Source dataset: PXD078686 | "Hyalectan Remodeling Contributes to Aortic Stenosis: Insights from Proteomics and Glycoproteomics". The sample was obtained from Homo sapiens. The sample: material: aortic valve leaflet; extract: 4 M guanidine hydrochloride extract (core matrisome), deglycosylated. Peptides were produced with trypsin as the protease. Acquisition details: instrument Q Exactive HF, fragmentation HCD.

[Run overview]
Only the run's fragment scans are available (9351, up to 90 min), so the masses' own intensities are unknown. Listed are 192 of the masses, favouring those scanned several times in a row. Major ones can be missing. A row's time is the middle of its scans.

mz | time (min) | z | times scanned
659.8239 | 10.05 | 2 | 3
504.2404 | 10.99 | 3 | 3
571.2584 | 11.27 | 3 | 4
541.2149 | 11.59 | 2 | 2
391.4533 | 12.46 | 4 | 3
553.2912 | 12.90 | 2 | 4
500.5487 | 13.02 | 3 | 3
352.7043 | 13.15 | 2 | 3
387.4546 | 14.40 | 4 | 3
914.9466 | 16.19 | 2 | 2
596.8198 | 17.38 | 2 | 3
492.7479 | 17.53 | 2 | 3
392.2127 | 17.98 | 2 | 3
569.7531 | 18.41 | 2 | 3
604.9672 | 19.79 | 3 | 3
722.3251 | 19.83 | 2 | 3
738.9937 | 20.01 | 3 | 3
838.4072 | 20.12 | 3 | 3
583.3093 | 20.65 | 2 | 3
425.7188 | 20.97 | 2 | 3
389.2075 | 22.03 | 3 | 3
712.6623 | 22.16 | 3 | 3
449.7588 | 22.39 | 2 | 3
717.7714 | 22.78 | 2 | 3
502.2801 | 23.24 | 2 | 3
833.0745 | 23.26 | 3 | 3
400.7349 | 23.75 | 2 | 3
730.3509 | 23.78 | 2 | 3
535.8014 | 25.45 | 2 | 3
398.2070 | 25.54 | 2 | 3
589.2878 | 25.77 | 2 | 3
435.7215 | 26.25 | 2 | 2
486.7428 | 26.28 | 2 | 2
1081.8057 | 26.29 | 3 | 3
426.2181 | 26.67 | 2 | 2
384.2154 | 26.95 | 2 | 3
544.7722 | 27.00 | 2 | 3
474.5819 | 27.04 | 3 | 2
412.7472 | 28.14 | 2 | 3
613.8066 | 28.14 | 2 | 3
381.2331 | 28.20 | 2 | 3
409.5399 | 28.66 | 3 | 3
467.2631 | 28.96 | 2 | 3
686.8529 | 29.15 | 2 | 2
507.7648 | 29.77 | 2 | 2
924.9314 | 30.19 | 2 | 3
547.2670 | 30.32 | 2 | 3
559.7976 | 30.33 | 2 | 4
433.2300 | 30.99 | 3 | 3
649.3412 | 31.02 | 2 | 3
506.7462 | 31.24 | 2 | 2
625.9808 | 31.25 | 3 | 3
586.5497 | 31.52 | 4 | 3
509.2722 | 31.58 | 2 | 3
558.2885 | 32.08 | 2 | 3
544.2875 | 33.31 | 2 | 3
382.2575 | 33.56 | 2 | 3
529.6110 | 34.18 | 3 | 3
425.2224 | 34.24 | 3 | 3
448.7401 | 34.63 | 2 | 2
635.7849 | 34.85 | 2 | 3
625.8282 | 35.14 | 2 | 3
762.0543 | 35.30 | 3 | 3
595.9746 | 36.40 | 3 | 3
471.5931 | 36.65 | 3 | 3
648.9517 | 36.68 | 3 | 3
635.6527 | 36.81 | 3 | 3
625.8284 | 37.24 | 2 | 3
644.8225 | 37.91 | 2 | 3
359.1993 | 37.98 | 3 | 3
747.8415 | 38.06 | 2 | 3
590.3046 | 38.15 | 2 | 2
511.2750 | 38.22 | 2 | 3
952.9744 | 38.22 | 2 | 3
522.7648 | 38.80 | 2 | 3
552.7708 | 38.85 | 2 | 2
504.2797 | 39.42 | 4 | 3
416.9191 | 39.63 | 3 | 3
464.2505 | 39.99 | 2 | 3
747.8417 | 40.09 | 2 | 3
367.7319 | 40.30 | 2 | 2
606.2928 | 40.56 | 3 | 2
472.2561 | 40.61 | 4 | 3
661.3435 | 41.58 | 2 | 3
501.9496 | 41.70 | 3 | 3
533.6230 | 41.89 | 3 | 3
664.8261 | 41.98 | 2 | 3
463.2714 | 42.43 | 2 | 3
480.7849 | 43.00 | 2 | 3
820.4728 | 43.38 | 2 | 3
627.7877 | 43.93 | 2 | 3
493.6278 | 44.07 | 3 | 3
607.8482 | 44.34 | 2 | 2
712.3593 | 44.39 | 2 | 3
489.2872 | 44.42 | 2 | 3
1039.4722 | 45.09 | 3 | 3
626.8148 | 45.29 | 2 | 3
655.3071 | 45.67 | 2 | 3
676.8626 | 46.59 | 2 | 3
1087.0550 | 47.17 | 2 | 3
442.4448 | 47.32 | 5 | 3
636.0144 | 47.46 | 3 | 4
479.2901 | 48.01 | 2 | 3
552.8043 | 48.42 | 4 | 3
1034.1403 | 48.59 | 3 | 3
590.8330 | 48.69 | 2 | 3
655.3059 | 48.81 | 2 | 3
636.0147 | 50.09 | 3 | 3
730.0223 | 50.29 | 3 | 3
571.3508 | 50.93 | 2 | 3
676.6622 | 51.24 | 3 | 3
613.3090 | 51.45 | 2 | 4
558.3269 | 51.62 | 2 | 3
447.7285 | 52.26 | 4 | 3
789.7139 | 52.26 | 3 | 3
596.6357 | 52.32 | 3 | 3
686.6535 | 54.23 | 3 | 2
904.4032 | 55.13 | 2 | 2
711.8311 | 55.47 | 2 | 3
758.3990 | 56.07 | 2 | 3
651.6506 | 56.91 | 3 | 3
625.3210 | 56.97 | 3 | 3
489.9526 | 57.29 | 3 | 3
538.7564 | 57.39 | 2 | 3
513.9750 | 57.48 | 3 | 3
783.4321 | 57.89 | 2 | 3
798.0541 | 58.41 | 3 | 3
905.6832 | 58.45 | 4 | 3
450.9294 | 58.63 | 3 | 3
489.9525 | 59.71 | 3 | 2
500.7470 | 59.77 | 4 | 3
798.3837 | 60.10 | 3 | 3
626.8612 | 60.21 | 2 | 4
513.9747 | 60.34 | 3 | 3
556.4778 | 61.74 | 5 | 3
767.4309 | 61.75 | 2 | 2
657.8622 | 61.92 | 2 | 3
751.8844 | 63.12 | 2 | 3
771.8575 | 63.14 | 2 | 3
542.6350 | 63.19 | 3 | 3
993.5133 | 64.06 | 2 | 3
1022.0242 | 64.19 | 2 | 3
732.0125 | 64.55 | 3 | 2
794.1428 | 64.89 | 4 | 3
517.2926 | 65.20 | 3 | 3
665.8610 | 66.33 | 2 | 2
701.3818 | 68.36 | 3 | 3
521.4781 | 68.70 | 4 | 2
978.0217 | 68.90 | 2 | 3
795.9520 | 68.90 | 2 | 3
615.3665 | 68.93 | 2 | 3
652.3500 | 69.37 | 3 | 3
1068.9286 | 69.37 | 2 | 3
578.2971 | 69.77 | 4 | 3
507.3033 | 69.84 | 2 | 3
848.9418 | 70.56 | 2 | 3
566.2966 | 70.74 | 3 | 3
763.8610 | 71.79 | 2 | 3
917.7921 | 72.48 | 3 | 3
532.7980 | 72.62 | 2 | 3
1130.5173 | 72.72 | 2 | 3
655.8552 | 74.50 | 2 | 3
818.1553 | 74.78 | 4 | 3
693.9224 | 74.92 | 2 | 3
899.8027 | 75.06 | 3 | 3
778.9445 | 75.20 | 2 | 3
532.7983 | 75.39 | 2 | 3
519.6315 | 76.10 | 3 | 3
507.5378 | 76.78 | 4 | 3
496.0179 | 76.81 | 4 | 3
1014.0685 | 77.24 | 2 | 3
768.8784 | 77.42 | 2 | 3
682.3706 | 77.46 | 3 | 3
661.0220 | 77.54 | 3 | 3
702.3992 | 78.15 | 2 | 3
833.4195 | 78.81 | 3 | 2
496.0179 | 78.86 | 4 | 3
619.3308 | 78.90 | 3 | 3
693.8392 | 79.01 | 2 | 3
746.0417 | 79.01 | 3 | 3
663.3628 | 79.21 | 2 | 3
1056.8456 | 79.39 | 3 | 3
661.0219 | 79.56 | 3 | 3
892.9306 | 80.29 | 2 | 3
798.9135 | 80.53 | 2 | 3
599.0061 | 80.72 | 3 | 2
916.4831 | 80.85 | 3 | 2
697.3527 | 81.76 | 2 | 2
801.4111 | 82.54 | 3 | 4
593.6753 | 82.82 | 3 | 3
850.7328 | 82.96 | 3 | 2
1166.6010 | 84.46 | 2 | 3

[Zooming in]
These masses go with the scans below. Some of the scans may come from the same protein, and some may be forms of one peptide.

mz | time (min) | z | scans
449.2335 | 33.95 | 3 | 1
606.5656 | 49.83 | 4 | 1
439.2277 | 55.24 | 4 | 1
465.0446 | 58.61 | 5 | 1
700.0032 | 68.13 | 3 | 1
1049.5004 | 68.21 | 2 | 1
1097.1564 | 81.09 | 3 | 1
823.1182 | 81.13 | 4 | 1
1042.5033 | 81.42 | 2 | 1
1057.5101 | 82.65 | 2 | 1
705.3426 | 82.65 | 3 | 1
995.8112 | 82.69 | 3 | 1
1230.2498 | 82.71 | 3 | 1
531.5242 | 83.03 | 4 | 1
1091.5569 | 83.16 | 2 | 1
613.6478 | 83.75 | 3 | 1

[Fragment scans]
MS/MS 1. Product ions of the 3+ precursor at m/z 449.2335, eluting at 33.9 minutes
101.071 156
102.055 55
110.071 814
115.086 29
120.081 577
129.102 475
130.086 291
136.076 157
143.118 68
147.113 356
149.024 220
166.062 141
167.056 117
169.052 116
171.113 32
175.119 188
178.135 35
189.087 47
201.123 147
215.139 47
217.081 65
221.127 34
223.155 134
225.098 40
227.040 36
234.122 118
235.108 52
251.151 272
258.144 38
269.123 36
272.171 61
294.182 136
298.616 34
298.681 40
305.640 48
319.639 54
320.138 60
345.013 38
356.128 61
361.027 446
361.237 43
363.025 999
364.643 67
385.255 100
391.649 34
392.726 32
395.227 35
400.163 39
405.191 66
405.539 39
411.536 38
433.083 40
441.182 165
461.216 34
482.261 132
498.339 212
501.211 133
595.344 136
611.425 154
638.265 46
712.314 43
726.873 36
Marked peaks: y(1) +K 147.11, y(2) +F 294.18, y(3) +T 395.23, y(4) +S 482.26, y(5) +L 595.34, b(2) +LH 251.15, y(1)-H2O 129.10, y(1)-NH3 130.09, a(2) 223.16, int HSEF 501.21, imm. E 102.06, imm. H 110.07, imm. F 120.08
Peptide matches:
1. LHSEFHLSTFK | very strong

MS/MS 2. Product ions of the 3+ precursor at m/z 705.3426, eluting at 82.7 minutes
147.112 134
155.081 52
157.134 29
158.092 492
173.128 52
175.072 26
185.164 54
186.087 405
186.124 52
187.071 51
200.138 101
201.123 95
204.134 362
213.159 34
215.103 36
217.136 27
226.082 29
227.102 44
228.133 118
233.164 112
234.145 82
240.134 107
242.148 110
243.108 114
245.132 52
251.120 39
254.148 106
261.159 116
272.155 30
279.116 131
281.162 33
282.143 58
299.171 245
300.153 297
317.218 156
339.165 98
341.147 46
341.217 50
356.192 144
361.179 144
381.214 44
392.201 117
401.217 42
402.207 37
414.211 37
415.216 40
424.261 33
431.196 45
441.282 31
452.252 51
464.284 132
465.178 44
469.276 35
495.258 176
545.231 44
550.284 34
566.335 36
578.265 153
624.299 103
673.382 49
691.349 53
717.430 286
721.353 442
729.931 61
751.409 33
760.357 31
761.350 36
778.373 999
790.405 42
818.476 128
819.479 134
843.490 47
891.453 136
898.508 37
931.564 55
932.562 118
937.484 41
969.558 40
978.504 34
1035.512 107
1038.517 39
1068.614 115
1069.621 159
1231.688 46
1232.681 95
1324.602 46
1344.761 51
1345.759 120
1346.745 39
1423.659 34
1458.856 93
Marked peaks: y(1) +K 147.11, y(2) +S 234.15, y(3) +F 381.21, y(4) +N 495.26, y(5) +E 624.30, y(6) +P 721.35, y(6)²⁺ 361.18, y(7) +G 778.37, y(8) +I 891.45, y(10) +GS 1035.51, y(13) +DSS 1324.60, y(14) +V 1423.66, b(2) +AD 187.07, b(3) +I 300.15, b(4) +M 431.20, b(5) +F 578.27, b(6) +L 691.35, y(7)-H2O 760.36, y(7)-NH3 761.35, b(3)-H2O 282.14, int PEN 341.15, int IMF 392.20, int LVDS 415.22
Peptide matches:
1. ADIMFLVDSSGSIGPENFSK | very strong
Looks chimeric with: NALQNIILYHLTPGVFIGK, charge 3, m/z 704.40; its peaks: b(2) 186.09, y(2) 204.13, b(3) 299.17, y(3) 317.22, y(4) 464.28, y(7) 717.43, y(8) 818.48, y(9) 931.56, y(10) 1068.61, y(11) 1231.69, y(12) 1344.76

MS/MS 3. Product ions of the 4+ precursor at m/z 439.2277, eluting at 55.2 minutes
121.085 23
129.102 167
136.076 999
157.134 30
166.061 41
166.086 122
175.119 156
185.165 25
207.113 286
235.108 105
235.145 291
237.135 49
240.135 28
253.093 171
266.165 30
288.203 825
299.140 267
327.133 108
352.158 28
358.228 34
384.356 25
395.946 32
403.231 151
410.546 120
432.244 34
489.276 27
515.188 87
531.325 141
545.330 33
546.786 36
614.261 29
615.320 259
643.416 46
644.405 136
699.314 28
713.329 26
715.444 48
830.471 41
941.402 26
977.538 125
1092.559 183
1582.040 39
Marked peaks: y(1) +R 175.12, y(2) +I 288.20, y(3) +D 403.23, y(4) +K 531.33, y(4)²⁺ 266.17, y(5) +L 644.41, y(6) +A 715.44, y(6)²⁺ 358.23, y(7) +D 830.47, y(8) +F 977.54, y(8)²⁺ 489.28, y(9) +D 1092.56, y(9)²⁺ 546.79, y(10)²⁺ +H 615.32, y(10)³⁺ 410.55, a(2) 235.15, int VH 237.14, int HD 253.09, int YY-CO 299.14, int YY 327.13, int VHD 352.16, int HDFD 515.19, imm. Y 136.08
Peptide matches:
1. VYYVHDFDALKDIR | very strong

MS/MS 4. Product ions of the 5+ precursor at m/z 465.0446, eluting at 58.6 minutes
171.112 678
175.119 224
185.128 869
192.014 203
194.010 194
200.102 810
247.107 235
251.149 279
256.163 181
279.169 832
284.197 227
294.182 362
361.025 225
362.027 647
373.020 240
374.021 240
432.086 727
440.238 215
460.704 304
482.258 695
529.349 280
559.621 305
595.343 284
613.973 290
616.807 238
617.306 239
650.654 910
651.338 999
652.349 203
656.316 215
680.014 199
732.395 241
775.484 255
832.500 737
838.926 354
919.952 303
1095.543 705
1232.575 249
Against scan 1, the neutral mass is about 975.51 Da heavier. Shared peaks include scan 1's y(2), y(4) and y(5).
Marked peaks: y(2) +FK 294.18, y(4) +ST 482.26, y(5) +L 595.34, y(6) +H 732.40, y(7)²⁺ +F 440.24, y(9) +SE 1095.54, y(10)²⁺ +H 616.81, y(15)²⁺ 919.95, y(16)³⁺ +Q 656.32, y(17)³⁺ +A 680.01, b(2) +VA 171.11, b(3) +L 284.20, b(16)³⁺ 613.97, int ALA 256.16, y(10)²⁺ iso1 617.31
Peptide matches:
1. VALAQYSDKLHSEFHLSTFK | very strong

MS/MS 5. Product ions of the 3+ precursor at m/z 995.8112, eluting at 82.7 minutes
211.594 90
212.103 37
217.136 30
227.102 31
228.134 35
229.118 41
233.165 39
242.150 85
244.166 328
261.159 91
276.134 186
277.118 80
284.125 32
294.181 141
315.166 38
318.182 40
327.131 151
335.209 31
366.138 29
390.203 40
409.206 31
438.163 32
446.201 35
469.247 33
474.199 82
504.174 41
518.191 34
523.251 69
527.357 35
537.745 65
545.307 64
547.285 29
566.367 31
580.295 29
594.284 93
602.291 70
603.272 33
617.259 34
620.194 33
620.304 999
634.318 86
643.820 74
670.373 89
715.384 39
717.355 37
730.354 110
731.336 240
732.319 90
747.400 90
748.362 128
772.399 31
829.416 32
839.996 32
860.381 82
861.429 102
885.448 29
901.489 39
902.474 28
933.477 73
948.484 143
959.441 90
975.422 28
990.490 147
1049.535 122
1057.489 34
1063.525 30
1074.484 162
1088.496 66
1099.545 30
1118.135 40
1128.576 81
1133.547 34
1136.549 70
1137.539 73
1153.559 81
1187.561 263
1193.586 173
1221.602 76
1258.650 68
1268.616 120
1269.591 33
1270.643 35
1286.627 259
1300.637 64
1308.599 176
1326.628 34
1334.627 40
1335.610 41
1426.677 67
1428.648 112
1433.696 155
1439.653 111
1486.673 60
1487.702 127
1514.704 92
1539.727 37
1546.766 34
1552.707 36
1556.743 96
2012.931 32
Marked peaks: y(2) +FK 294.18, y(3) +D 409.21, y(4) +N 523.25, y(5) +P 620.30, y(6) +Q 748.36, y(8) +SI 948.48, y(9) +T 1049.54, y(10) +S 1136.55, y(11) +G 1193.59, y(12) +D 1308.60, y(13) +M 1439.65, y(14) +L 1552.71, y(19)²⁺ 1063.53, b(4) 504.17, b(5) +I 617.26, b(7) +DK 860.38, b(8) +V 959.44, b(9) +D 1074.48, b(9)²⁺ 537.75, b(10) +L 1187.56, b(10)²⁺ 594.28, b(11) +V 1286.63, b(11)²⁺ 643.82, b(12) +F 1433.70, b(12)²⁺ 717.36, b(13) +L 1546.77, y(5)-H2O 602.29, y(5)-NH3 603.27, y(6)-H2O 730.35, y(6)-NH3 731.34, b(11)-H2O 1268.62, b(11)-NH3 1269.59, int PN 212.10, int ID 229.12, int FL-CO 233.17, int IQ 242.15, int FL 261.16, int PND 327.13, int PNDF 474.20, int DC(cam)EI 518.19
Peptide matches:
1. VDC(cam)EIDKVDLVFLMDGSTSIQPNDFK | very strong

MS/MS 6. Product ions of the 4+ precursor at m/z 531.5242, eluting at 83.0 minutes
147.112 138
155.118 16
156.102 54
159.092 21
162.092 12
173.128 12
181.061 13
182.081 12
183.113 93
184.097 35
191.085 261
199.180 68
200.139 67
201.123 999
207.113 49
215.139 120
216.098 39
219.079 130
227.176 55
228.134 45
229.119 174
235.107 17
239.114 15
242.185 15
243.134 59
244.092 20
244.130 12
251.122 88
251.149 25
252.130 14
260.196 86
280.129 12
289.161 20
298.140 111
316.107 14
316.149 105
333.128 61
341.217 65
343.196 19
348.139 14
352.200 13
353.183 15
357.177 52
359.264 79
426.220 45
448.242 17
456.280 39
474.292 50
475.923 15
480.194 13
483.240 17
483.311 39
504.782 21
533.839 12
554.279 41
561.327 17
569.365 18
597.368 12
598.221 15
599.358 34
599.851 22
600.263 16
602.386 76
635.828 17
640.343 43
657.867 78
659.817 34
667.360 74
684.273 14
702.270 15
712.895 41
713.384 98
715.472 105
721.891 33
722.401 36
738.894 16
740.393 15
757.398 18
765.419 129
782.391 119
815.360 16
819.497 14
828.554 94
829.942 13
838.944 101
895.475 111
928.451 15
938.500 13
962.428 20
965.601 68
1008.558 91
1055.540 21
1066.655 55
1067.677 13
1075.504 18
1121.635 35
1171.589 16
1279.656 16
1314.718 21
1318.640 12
Marked peaks: y(1) +K 147.11, y(2) +I 260.20, y(3) +V 359.26, y(4) +D 474.29, y(5) +K 602.39, y(6) +I 715.47, y(7) +I 828.55, y(8) +H 965.60, y(8)²⁺ 483.31, y(9) +T 1066.66, y(9)²⁺ 533.84, y(10)²⁺ +M 599.36, b(2) +DL 229.12, b(3) +S 316.15, y(2)-H2O 242.19, y(4)-H2O 456.28, b(3)-H2O 298.14, a(2) 201.12, int SM-CO 191.09, int II-CO 199.18, int FS-CO 207.11, int SQ 216.10, int SM 219.08, int II 227.18, int FS 235.11, int TH 239.11, int QN(deam) 244.09, int KD 244.13, int HI 251.15, int KDV 343.20, int THI 352.20, int MTHI 483.24
Peptide matches:
1. DLSMFSQN(deam)MTHIIKDVIK isolated at M+2 | moderate
2. DLSMFSQ(deam)NMTHIIKDVIK isolated at M+2 | very weak
3. DLSMFSQNMTHIIKDVIK isolated at M+3 | very weak
A deamidated peptide is hard to tell from a heavier isotope of the unmodified one.

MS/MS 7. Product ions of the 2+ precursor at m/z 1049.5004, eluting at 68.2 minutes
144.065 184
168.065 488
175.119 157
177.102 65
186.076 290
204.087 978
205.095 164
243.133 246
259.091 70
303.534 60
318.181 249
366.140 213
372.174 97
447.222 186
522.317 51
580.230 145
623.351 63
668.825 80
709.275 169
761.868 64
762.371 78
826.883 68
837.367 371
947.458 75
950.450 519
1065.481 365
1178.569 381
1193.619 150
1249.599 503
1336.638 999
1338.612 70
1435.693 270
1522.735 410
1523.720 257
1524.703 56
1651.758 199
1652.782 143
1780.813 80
Marked peaks: y(1) +R 175.12, y(4) +NC(cam)M 580.23, y(5) +E 709.28, y(6) +K 837.37, y(7) +I 950.45, y(8) +D 1065.48, y(9) +L 1178.57, y(10) +A 1249.60, y(11) +S 1336.64, y(11)²⁺ 668.83, y(12) +V 1435.69, y(13) +S 1522.74, y(13)²⁺ 761.87, y(14) +E 1651.76, y(15) +E 1780.81, y(16)²⁺ +L 947.46, b(2) +GF 205.10, b(3) +L 318.18, b(4) +E 447.22, b(7) +ESV 762.37, a(2) 177.10, int LE 243.13, int EE 259.09, int LEE 372.17
Peptide matches:
1. GFLEESVSALDIKENC(cam)MR | very strong

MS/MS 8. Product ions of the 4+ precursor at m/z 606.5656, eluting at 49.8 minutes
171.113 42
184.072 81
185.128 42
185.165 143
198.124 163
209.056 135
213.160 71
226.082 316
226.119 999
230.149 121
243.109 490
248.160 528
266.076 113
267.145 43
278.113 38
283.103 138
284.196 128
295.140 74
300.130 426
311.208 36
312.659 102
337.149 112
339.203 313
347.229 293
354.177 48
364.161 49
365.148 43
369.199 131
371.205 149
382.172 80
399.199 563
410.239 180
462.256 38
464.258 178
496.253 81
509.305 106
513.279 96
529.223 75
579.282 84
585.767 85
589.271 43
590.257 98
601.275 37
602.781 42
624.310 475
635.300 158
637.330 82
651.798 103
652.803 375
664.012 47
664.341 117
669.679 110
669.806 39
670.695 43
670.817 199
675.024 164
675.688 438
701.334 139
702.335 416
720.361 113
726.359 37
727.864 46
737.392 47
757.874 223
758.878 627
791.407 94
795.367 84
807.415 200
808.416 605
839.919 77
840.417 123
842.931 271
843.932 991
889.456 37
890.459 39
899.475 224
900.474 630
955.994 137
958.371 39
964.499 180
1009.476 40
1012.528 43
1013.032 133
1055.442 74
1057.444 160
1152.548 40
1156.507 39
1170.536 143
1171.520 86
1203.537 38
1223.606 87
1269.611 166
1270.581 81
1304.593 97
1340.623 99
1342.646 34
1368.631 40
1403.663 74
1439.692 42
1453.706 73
Marked peaks: y(2) +TK 248.16, y(3) +V 347.23, y(4) +N(deam) 462.26, y(10)²⁺ 601.28, y(11)²⁺ +T 651.80, y(12)²⁺ +V 701.33, y(13)²⁺ +L 757.87, y(14)²⁺ +V 807.42, y(15)²⁺ +A 842.93, y(16)²⁺ +I 899.48, y(18)³⁺ +PQ 675.02, b(2) +NQ 243.11, b(3) +G 300.13, b(4) +V 399.20, b(5) +P 496.25, b(6) +Q 624.31, b(7) +I 737.39, y(2)-H2O 230.15, b(2)-NH3 226.08, b(3)-NH3 283.10, b(4)-NH3 382.17, b(7)-NH3 720.36, b(8)-NH3 791.41, a(4) 371.21, int IAV 284.20, int PQI 339.20, int PQIA 410.24, int PQIAV 509.31
Peptide matches:
1. NQGVPQIAVLVTHRDSEDN(deam)VTK isolated at M+2 | strong

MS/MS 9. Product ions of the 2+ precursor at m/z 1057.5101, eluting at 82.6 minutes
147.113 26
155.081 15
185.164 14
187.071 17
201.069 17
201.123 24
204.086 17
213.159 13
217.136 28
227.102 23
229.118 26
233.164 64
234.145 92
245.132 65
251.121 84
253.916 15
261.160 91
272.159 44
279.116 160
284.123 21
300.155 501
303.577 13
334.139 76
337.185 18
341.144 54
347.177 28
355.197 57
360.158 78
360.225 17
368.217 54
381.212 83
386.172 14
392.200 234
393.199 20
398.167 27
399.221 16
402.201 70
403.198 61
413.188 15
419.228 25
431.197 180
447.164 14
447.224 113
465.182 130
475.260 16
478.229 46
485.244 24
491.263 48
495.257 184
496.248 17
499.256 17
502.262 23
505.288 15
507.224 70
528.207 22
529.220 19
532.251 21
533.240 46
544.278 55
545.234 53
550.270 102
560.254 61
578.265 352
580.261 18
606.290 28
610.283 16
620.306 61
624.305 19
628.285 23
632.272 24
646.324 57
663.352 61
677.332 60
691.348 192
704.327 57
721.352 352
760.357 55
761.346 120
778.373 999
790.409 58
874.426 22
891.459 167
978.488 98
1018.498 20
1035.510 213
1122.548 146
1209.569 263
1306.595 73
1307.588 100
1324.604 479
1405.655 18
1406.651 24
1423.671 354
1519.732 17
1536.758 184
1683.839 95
The same neutral mass as scan 2, in a different charge state and at about the same time. The peaks in common include scan 2's y(4), y(5), y(6), y(7), y(8), y(10), y(13) and y(14).
Marked peaks: y(1) +K 147.11, y(2) +S 234.15, y(3) +F 381.21, y(4) +N 495.26, y(5) +E 624.31, y(6) +P 721.35, y(7) +G 778.37, y(8) +I 891.46, y(9) +S 978.49, y(10) +G 1035.51, y(11) +S 1122.55, y(12) +S 1209.57, y(13) +D 1324.60, y(14) +V 1423.67, y(15) +L 1536.76, y(16) +F 1683.84, b(2) +AD 187.07, b(3) +I 300.16, b(4) +M 431.20, b(5) +F 578.27, b(6) +L 691.35, b(7) +V 790.41, y(4)-NH3 478.23, y(5)-H2O 606.29, y(6)-NH3 704.33, y(7)-H2O 760.36, y(7)-NH3 761.35, y(8)-NH3 874.43, y(13)-H2O 1306.60, y(13)-NH3 1307.59, y(14)-H2O 1405.66, y(14)-NH3 1406.65, y(15)-NH3 1519.73, b(4)-H2O 413.19, b(5)-H2O 560.25, a(3) 272.16, a(4) 403.20, a(5) 550.27, a(6) 663.35, int GP 155.08, int LV-CO 185.16, int SI 201.12, int LV 213.16, int IM-CO 217.14, int PE 227.10, int DI 229.12, int FL-CO 233.16, int IM 245.13, int MF-CO 251.12, int FL 261.16, int MF 279.12, int GPE 284.12, int PEN 341.14, int SIGP 355.20, int DIM 360.16, int FLV 360.23, int IMF 392.20, int GPEN 398.17, int IMFL 505.29, int DIMF 507.22
Peptide matches:
1. ADIMFLVDSSGSIGPENFSK | very strong

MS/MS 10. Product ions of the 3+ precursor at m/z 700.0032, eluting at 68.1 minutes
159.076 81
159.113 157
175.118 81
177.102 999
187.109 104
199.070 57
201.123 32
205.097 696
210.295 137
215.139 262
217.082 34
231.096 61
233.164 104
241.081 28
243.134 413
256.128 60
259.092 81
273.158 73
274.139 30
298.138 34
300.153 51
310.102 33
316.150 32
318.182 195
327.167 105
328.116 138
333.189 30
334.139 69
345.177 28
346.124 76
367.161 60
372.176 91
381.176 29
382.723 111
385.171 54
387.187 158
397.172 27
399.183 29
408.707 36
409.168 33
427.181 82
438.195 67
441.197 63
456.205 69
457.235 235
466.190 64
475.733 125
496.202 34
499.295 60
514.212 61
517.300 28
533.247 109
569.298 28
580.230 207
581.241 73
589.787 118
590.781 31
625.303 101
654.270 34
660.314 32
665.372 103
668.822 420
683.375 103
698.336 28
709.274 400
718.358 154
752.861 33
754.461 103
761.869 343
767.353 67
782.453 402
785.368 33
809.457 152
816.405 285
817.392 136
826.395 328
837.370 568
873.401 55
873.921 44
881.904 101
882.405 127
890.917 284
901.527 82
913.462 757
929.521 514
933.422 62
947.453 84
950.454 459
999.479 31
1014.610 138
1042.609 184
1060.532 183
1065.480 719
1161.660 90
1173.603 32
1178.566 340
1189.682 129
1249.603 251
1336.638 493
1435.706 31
Same neutral mass as scan 7, at another charge and at about the same time. Recurring here: that scan's y(8), y(9), y(10), y(11), y(11)²⁺, y(12), y(13)²⁺ and y(16)²⁺.
Marked peaks: y(1) +R 175.12, y(3) +C(cam)M 466.19, y(4) +N 580.23, y(5) +E 709.27, y(6) +K 837.37, y(7) +I 950.45, y(7)²⁺ 475.73, y(8) +D 1065.48, y(8)²⁺ 533.25, y(9) +L 1178.57, y(9)²⁺ 589.79, y(10) +A 1249.60, y(10)²⁺ 625.30, y(11) +S 1336.64, y(11)²⁺ 668.82, y(12) +V 1435.71, y(12)²⁺ 718.36, y(13)²⁺ +S 761.87, y(14)²⁺ +E 826.40, y(15)²⁺ +E 890.92, y(16)²⁺ +L 947.45, b(2) +GF 205.10, b(3) +L 318.18, y(7)-NH3 933.42, y(11)-NH3²⁺ 660.31, y(13)-H2O²⁺ 752.86, y(14)-H2O²⁺ 817.39, y(15)-H2O²⁺ 881.90, y(15)-NH3²⁺ 882.41, a(2) 177.10, int SA 159.08, int SV-CO 159.11, int SV 187.11, int ES-H2O 199.07, int LE-CO 215.14, int ES 217.08, int EE-CO 231.10, int EE-H2O 241.08, int LE 243.13, int SVS-H2O 256.13, int EE 259.09, int SVS 274.14, int ESV-H2O 298.14, int ALD 300.15, int ESV 316.15, int EES-H2O 328.12, int SVSA 345.18, int EES 346.12, int LEE 372.18, int SALD 387.19
Peptide matches:
1. GFLEESVSALDIKENC(cam)MR | very strong

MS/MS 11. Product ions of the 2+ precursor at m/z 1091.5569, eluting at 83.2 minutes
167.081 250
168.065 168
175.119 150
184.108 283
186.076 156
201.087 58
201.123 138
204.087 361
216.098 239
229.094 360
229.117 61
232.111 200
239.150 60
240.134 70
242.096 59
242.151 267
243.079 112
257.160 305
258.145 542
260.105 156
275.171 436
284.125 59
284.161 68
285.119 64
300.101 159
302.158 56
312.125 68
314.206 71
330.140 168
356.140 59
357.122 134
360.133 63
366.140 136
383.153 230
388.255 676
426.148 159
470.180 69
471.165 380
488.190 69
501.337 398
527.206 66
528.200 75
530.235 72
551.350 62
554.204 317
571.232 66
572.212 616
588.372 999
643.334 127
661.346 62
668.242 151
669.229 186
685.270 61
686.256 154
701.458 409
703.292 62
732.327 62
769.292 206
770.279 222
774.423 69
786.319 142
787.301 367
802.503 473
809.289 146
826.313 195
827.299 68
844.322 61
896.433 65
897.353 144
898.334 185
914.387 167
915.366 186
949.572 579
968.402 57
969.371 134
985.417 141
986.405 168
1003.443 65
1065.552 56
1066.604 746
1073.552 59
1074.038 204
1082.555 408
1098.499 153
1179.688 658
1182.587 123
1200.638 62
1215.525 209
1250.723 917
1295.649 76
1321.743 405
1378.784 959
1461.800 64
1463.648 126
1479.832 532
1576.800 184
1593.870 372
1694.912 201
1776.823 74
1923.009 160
Marked peaks: y(2) +QK 275.17, y(3) +L 388.26, y(4) +L 501.34, y(5) +S 588.37, y(6) +L 701.46, y(7) +T 802.50, y(8) +F 949.57, b(2) +QM 260.11, b(5) +GGN 488.19, b(7) +TN 703.29, b(11) 1003.44, y(2)-H2O 257.16, y(2)-NH3 258.15, b(2)-H2O 242.10, b(2)-NH3 243.08, b(3)-NH3 300.10, b(4)-H2O 356.14, b(4)-NH3 357.12, b(5)-H2O 470.18, b(5)-NH3 471.17, b(6)-H2O 571.23, b(6)-NH3 572.21, b(7)-H2O 685.27, b(7)-NH3 686.26, b(8)-H2O 786.32, b(8)-NH3 787.30, b(9)-NH3 844.32, b(10)-H2O 914.39, b(10)-NH3 915.37, b(11)-H2O 985.42, b(11)-NH3 986.41, b(12)-H2O 1098.50, a(2) 232.11, int GGN 229.09, int LSL 314.21, int NTN 330.14, int MGGN 360.13
Peptide matches:
1. QMGGNTNTGAALN(deam)FTLSLLQK isolated at M+2 | moderate
2. QMGGNTNTGAALNFTLSLLQK isolated at M+3 | very weak
A deamidated peptide is hard to tell from a heavier isotope of the unmodified one.

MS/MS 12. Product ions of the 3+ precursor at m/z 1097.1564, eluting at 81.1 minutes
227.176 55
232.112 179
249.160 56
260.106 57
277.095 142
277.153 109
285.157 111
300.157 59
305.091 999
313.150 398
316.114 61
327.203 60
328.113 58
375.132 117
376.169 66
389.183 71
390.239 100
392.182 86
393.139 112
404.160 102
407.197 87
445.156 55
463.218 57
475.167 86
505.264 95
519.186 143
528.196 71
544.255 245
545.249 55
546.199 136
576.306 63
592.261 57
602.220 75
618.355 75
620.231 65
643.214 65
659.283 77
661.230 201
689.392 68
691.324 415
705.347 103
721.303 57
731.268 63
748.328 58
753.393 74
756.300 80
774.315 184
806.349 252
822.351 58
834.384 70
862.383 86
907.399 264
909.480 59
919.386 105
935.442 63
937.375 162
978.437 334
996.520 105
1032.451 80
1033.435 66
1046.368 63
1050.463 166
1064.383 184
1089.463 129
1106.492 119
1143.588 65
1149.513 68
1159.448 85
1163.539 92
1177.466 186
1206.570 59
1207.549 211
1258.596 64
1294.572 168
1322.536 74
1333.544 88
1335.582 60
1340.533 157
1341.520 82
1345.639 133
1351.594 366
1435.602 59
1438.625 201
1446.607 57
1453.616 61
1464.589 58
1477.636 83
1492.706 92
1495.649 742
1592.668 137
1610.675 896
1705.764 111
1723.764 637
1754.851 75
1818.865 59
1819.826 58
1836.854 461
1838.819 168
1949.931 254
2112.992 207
Marked peaks: y(3) +EMK 407.20, y(4) +H 544.26, y(5) +F 691.32, y(6) +D 806.35, y(7) +T 907.40, y(8) +A 978.44, y(9) +Q 1106.49, y(10) +T 1207.55, y(11) +S 1294.57, y(12) +G 1351.59, y(13) +S 1438.63, y(14) +G 1495.65, y(14)²⁺ 748.33, y(15) +D 1610.68, y(16) +I 1723.76, y(16)²⁺ 862.38, y(17) +L 1836.85, y(18) +L 1949.93, y(19) +Y 2112.99, y(22)²⁺ +ADI 1206.57, b(3) +SGC(cam) 305.09, b(4) +V 404.16, b(5) +D 519.19, b(6) +T 620.23, b(10) 1064.38, b(11) +I 1177.47, b(12) +Y 1340.53, b(13) +L 1453.62, y(3)-H2O 389.18, y(9)-NH3 1089.46, y(14)-H2O 1477.64, y(15)-H2O 1592.67, y(17)-NH3 1819.83, b(6)-H2O 602.22, b(7)-H2O 731.27, b(10)-H2O 1046.37, b(11)-H2O 1159.45, b(13)-H2O 1435.60, a(3) 277.10, int LL 227.18, int C(cam)V-CO 232.11, int IY-CO 249.16, int C(cam)V 260.11, int IY 277.15, int ADI 300.16, int EAD 316.11, int C(cam)VD 375.13, int IYL 390.24, int DIY 392.18, int EEAD 445.16, int ADIY 463.22, int DTEE 475.17, int DIYL 505.26
Peptide matches:
1. SGC(cam)VDTEEADIYLLIDGSGSTQATDFHEMK | very strong

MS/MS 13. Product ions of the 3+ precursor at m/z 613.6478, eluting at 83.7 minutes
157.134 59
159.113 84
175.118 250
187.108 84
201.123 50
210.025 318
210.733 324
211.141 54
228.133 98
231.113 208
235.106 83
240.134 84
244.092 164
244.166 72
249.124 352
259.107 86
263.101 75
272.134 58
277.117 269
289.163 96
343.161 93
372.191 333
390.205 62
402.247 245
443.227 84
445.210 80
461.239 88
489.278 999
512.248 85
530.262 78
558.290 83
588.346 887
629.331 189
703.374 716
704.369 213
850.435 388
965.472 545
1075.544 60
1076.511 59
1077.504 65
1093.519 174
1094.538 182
Marked peaks: y(1) +R 175.12, y(2) +N 289.16, y(3) +L 402.25, y(4) +S 489.28, y(5) +V 588.35, y(6) +D 703.37, y(7) +F 850.44, y(8) +D 965.47, y(9) +Q 1093.52, b(2) +EF 277.12, b(3) +L 390.21, b(4) +A 461.24, y(2)-NH3 272.13, y(9)-NH3 1076.51, b(2)-H2O 259.11, b(3)-H2O 372.19, b(4)-H2O 443.23, b(5)-H2O 530.26, b(6)-H2O 629.33, a(2) 249.12, int SV-CO 159.11, int SV 187.11, int SL 201.12, int VQ 228.13, int DF-CO 235.11, int QD 244.09, int DF 263.10, int VQD 343.16
Peptide matches:
1. EFLASVVQDFDVSLNR | very strong

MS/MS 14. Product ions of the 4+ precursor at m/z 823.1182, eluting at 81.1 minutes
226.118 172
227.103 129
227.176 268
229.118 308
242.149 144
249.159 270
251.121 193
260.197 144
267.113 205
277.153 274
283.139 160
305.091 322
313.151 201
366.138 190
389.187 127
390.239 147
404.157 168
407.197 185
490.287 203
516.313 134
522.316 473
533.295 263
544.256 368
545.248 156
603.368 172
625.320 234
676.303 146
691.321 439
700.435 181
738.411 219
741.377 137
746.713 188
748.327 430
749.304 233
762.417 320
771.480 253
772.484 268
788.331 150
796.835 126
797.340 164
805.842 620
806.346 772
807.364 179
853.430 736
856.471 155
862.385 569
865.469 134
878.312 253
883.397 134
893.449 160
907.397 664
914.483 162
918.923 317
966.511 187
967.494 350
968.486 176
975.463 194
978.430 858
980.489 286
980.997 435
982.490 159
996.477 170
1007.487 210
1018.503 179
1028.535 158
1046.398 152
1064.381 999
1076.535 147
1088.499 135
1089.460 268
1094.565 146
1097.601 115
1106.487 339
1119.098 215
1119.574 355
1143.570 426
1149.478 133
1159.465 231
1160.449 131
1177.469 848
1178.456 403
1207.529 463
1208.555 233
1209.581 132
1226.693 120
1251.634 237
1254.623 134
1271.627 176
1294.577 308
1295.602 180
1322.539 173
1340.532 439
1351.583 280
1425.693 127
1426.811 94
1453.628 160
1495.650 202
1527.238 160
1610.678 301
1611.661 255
The same neutral mass as scan 12, in a different charge state and at about the same time. Shared peaks include scan 12's y(9), y(10), y(11), y(12), y(14), y(14)²⁺, y(15) and y(16)²⁺.
Marked peaks: y(3) +EMK 407.20, y(4) +H 544.26, y(5) +F 691.32, y(6) +D 806.35, y(7) +T 907.40, y(8) +A 978.43, y(9) +Q 1106.49, y(10) +T 1207.53, y(11) +S 1294.58, y(12) +G 1351.58, y(12)²⁺ 676.30, y(14) +GS 1495.65, y(14)²⁺ 748.33, y(15) +D 1610.68, y(15)²⁺ 805.84, y(16)²⁺ +I 862.39, y(17)²⁺ +L 918.92, y(18)²⁺ +L 975.46, b(3) +SGC(cam) 305.09, b(4) +V 404.16, b(8) 878.31, b(10) +AD 1064.38, b(11) +I 1177.47, b(12) +Y 1340.53, b(13) +L 1453.63, y(3)-H2O 389.19, y(6)-H2O 788.33, y(9)-H2O 1088.50, y(9)-NH3 1089.46, y(9)-NH3²⁺ 545.25, y(15)-H2O²⁺ 796.84, y(15)-NH3²⁺ 797.34, b(11)-H2O 1159.47, b(12)-H2O 1322.54, a(11) 1149.48, int LL 227.18, int DI 229.12, int IY-CO 249.16, int IY 277.15, int IYL 390.24
Peptide matches:
1. SGC(cam)VDTEEADIYLLIDGSGSTQATDFHEMK | very strong

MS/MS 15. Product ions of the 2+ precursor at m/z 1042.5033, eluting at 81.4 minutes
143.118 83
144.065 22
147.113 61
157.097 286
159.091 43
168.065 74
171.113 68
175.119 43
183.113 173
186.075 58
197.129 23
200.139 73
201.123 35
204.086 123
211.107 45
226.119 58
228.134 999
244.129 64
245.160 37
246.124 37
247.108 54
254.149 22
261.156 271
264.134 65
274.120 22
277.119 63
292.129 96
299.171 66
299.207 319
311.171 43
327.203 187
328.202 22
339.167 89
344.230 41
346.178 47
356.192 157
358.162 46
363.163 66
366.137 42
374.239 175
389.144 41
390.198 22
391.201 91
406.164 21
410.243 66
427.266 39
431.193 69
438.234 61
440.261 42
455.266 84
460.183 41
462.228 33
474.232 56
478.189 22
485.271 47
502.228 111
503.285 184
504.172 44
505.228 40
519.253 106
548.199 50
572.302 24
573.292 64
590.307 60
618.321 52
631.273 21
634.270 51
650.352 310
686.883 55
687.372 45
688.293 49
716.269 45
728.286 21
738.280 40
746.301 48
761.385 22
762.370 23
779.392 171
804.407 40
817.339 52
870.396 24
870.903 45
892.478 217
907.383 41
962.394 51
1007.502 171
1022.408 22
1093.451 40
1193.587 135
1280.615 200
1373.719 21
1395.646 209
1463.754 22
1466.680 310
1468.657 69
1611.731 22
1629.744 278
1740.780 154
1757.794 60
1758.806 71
Marked peaks: y(1) +K 147.11, y(2) +N 261.16, y(3) +I 374.24, y(4) +E 503.29, y(5) +F 650.35, y(6) +E 779.39, y(7) +L 892.48, y(8) +D 1007.50, y(9) +W 1193.59, y(10) +S 1280.62, y(11) +D 1395.65, y(12) +A 1466.68, y(13) +Y 1629.74, y(14) +Q 1757.79, b(2) +VG 157.10, b(3) +A 228.13, b(4) +V 327.20, b(5) +Q 455.27, b(6) +Y 618.32, y(2)-NH3 244.13, y(4)-H2O 485.27, y(6)-H2O 761.39, y(6)-NH3 762.37, y(13)-H2O 1611.73, y(14)-NH3 1740.78, y(14)-H2O²⁺ 870.40, b(5)-NH3 438.23, a(3) 200.14, a(4) 299.21, a(5) 427.27, int AV-CO 143.12, int AV 171.11, int SW-CO 246.12, int QY-CO 264.13, int SW 274.12, int EF 277.12, int QY 292.13, int AVQ 299.17, int GAVQ 356.19, int DLE 358.16, int DSW 389.14, int EFE 406.16, int ADSW 460.18, int SWDL 502.23, int DSWD 504.17, int DLEF 505.23, imm. W 159.09, y(14)-H2O²⁺ iso1 870.90, y(14) iso1 1758.81
Peptide matches:
1. VGAVQYADSWDLEFEINK | very strong

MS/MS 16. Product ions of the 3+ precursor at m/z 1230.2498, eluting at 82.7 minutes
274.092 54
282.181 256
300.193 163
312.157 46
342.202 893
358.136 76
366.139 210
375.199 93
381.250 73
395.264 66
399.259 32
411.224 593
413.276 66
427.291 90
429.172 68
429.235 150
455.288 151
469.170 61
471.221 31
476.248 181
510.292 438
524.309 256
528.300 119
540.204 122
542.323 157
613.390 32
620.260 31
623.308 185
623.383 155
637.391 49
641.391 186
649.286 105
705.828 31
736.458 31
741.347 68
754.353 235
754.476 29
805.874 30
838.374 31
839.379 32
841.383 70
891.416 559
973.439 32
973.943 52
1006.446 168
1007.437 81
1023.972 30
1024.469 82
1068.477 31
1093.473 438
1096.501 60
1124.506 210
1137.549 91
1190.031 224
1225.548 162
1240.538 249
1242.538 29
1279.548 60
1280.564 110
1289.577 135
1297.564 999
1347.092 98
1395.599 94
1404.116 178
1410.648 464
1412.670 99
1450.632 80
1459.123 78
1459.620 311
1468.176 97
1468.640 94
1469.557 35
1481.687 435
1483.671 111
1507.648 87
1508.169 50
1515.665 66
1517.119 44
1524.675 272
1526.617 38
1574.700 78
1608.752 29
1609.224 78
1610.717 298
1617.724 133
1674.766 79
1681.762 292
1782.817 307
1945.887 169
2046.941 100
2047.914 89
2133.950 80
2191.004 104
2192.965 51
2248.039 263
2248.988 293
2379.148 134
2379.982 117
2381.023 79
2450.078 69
Marked peaks: y(3) +EAR 375.20, y(4) +T 476.25, y(5) +F 623.31, y(5)²⁺ 312.16, y(6) +M 754.35, y(7) +H 891.42, y(8) +D 1006.45, y(9) +S 1093.47, y(10) +F 1240.54, y(11) +G 1297.56, y(11)²⁺ 649.29, y(12) +L 1410.65, y(12)²⁺ 705.83, y(13) +A 1481.69, y(13)²⁺ 741.35, y(14) +E 1610.72, y(14)²⁺ 805.87, y(15) +A 1681.76, y(15)²⁺ 841.38, y(16) +T 1782.82, y(17) +Y 1945.89, y(17)²⁺ 973.44, y(18) +T 2046.94, y(18)²⁺ 1023.97, y(19) +S 2133.95, y(20) +G 2191.00, y(21) +G 2248.04, y(21)²⁺ 1124.51, y(22)²⁺ +M 1190.03, y(23) +A 2450.08, y(23)²⁺ 1225.55, y(24)²⁺ +Q 1289.58, y(25)²⁺ +D 1347.09, y(26)²⁺ +N 1404.12, y(28)²⁺ +LQ 1524.68, y(30)²⁺ +SV 1617.72, b(3) +LEV 342.20, b(4) +I 455.29, b(5) +S 542.32, b(6) +V 641.39, b(7) +L 754.48, b(28)²⁺ 1468.18, y(11)-H2O 1279.55, y(24)-H2O²⁺ 1280.56, y(26)-NH3²⁺ 1395.60, y(27)-H2O²⁺ 1459.12, y(27)-NH3²⁺ 1459.62, y(28)-H2O²⁺ 1515.67, y(30)-H2O²⁺ 1608.75, y(30)-NH3²⁺ 1609.22, b(5)-H2O 524.31, b(6)-H2O 623.38, b(7)-H2O 736.46, a(4) 427.29, a(6) 613.39, int VIS-H2O 282.18, int VIS 300.19, int QND 358.14, int VISV 399.26, int ISVL 413.28, int NDQA 429.17, int EVIS 429.24, int LQND 471.22, y(17)²⁺ iso1 973.94
Peptide matches:
1. LEVISVLQNDQAMGGSTYTAEALGFSDHMFTEAR | very strong

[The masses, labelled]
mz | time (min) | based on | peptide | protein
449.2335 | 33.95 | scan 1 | LHSEFHLSTFK | COL6A6
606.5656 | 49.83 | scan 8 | NQGVPQIAVLVTHRDSEDN(deam)VTK isolated at M+2 | COL6A6
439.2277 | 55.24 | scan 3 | VYYVHDFDALKDIR | COL6A6
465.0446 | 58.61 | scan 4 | VALAQYSDKLHSEFHLSTFK | COL6A6
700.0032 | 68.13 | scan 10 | GFLEESVSALDIKENC(cam)MR | COL6A6
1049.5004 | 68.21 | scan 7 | GFLEESVSALDIKENC(cam)MR | COL6A6
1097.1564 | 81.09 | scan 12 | SGC(cam)VDTEEADIYLLIDGSGSTQATDFHEMK | COL6A6
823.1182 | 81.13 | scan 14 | SGC(cam)VDTEEADIYLLIDGSGSTQATDFHEMK | COL6A6
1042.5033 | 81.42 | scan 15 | VGAVQYADSWDLEFEINK | COL6A6
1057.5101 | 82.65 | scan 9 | ADIMFLVDSSGSIGPENFSK | COL6A6
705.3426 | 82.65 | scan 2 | ADIMFLVDSSGSIGPENFSK | COL6A6
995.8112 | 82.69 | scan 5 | VDC(cam)EIDKVDLVFLMDGSTSIQPNDFK | COL6A6
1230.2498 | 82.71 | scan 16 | LEVISVLQNDQAMGGSTYTAEALGFSDHMFTEAR | COL6A6
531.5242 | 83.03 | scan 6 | DLSMFSQN(deam)MTHIIKDVIK isolated at M+2 (uncertain) | COL6A6
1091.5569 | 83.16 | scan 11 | QMGGNTNTGAALN(deam)FTLSLLQK isolated at M+2 (uncertain) | COL6A6
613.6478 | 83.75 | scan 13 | EFLASVVQDFDVSLNR | COL6A6

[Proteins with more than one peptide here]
- Scans 1, 2, 3, 4, 5, 6, 7, 8, 9, 10, 11, 12, 13, 14, 15 and 16: 13 peptides of Collagen alpha-6(VI) chain (COL6A6, A6NMZ7). These scans cover residues 66-85, 191-208, 250-267, 329-350, 427-456, 475-492, 508-528, 590-603, 621-640, 870-903, 992-1017 and 1021-1036 of its 2263 residues.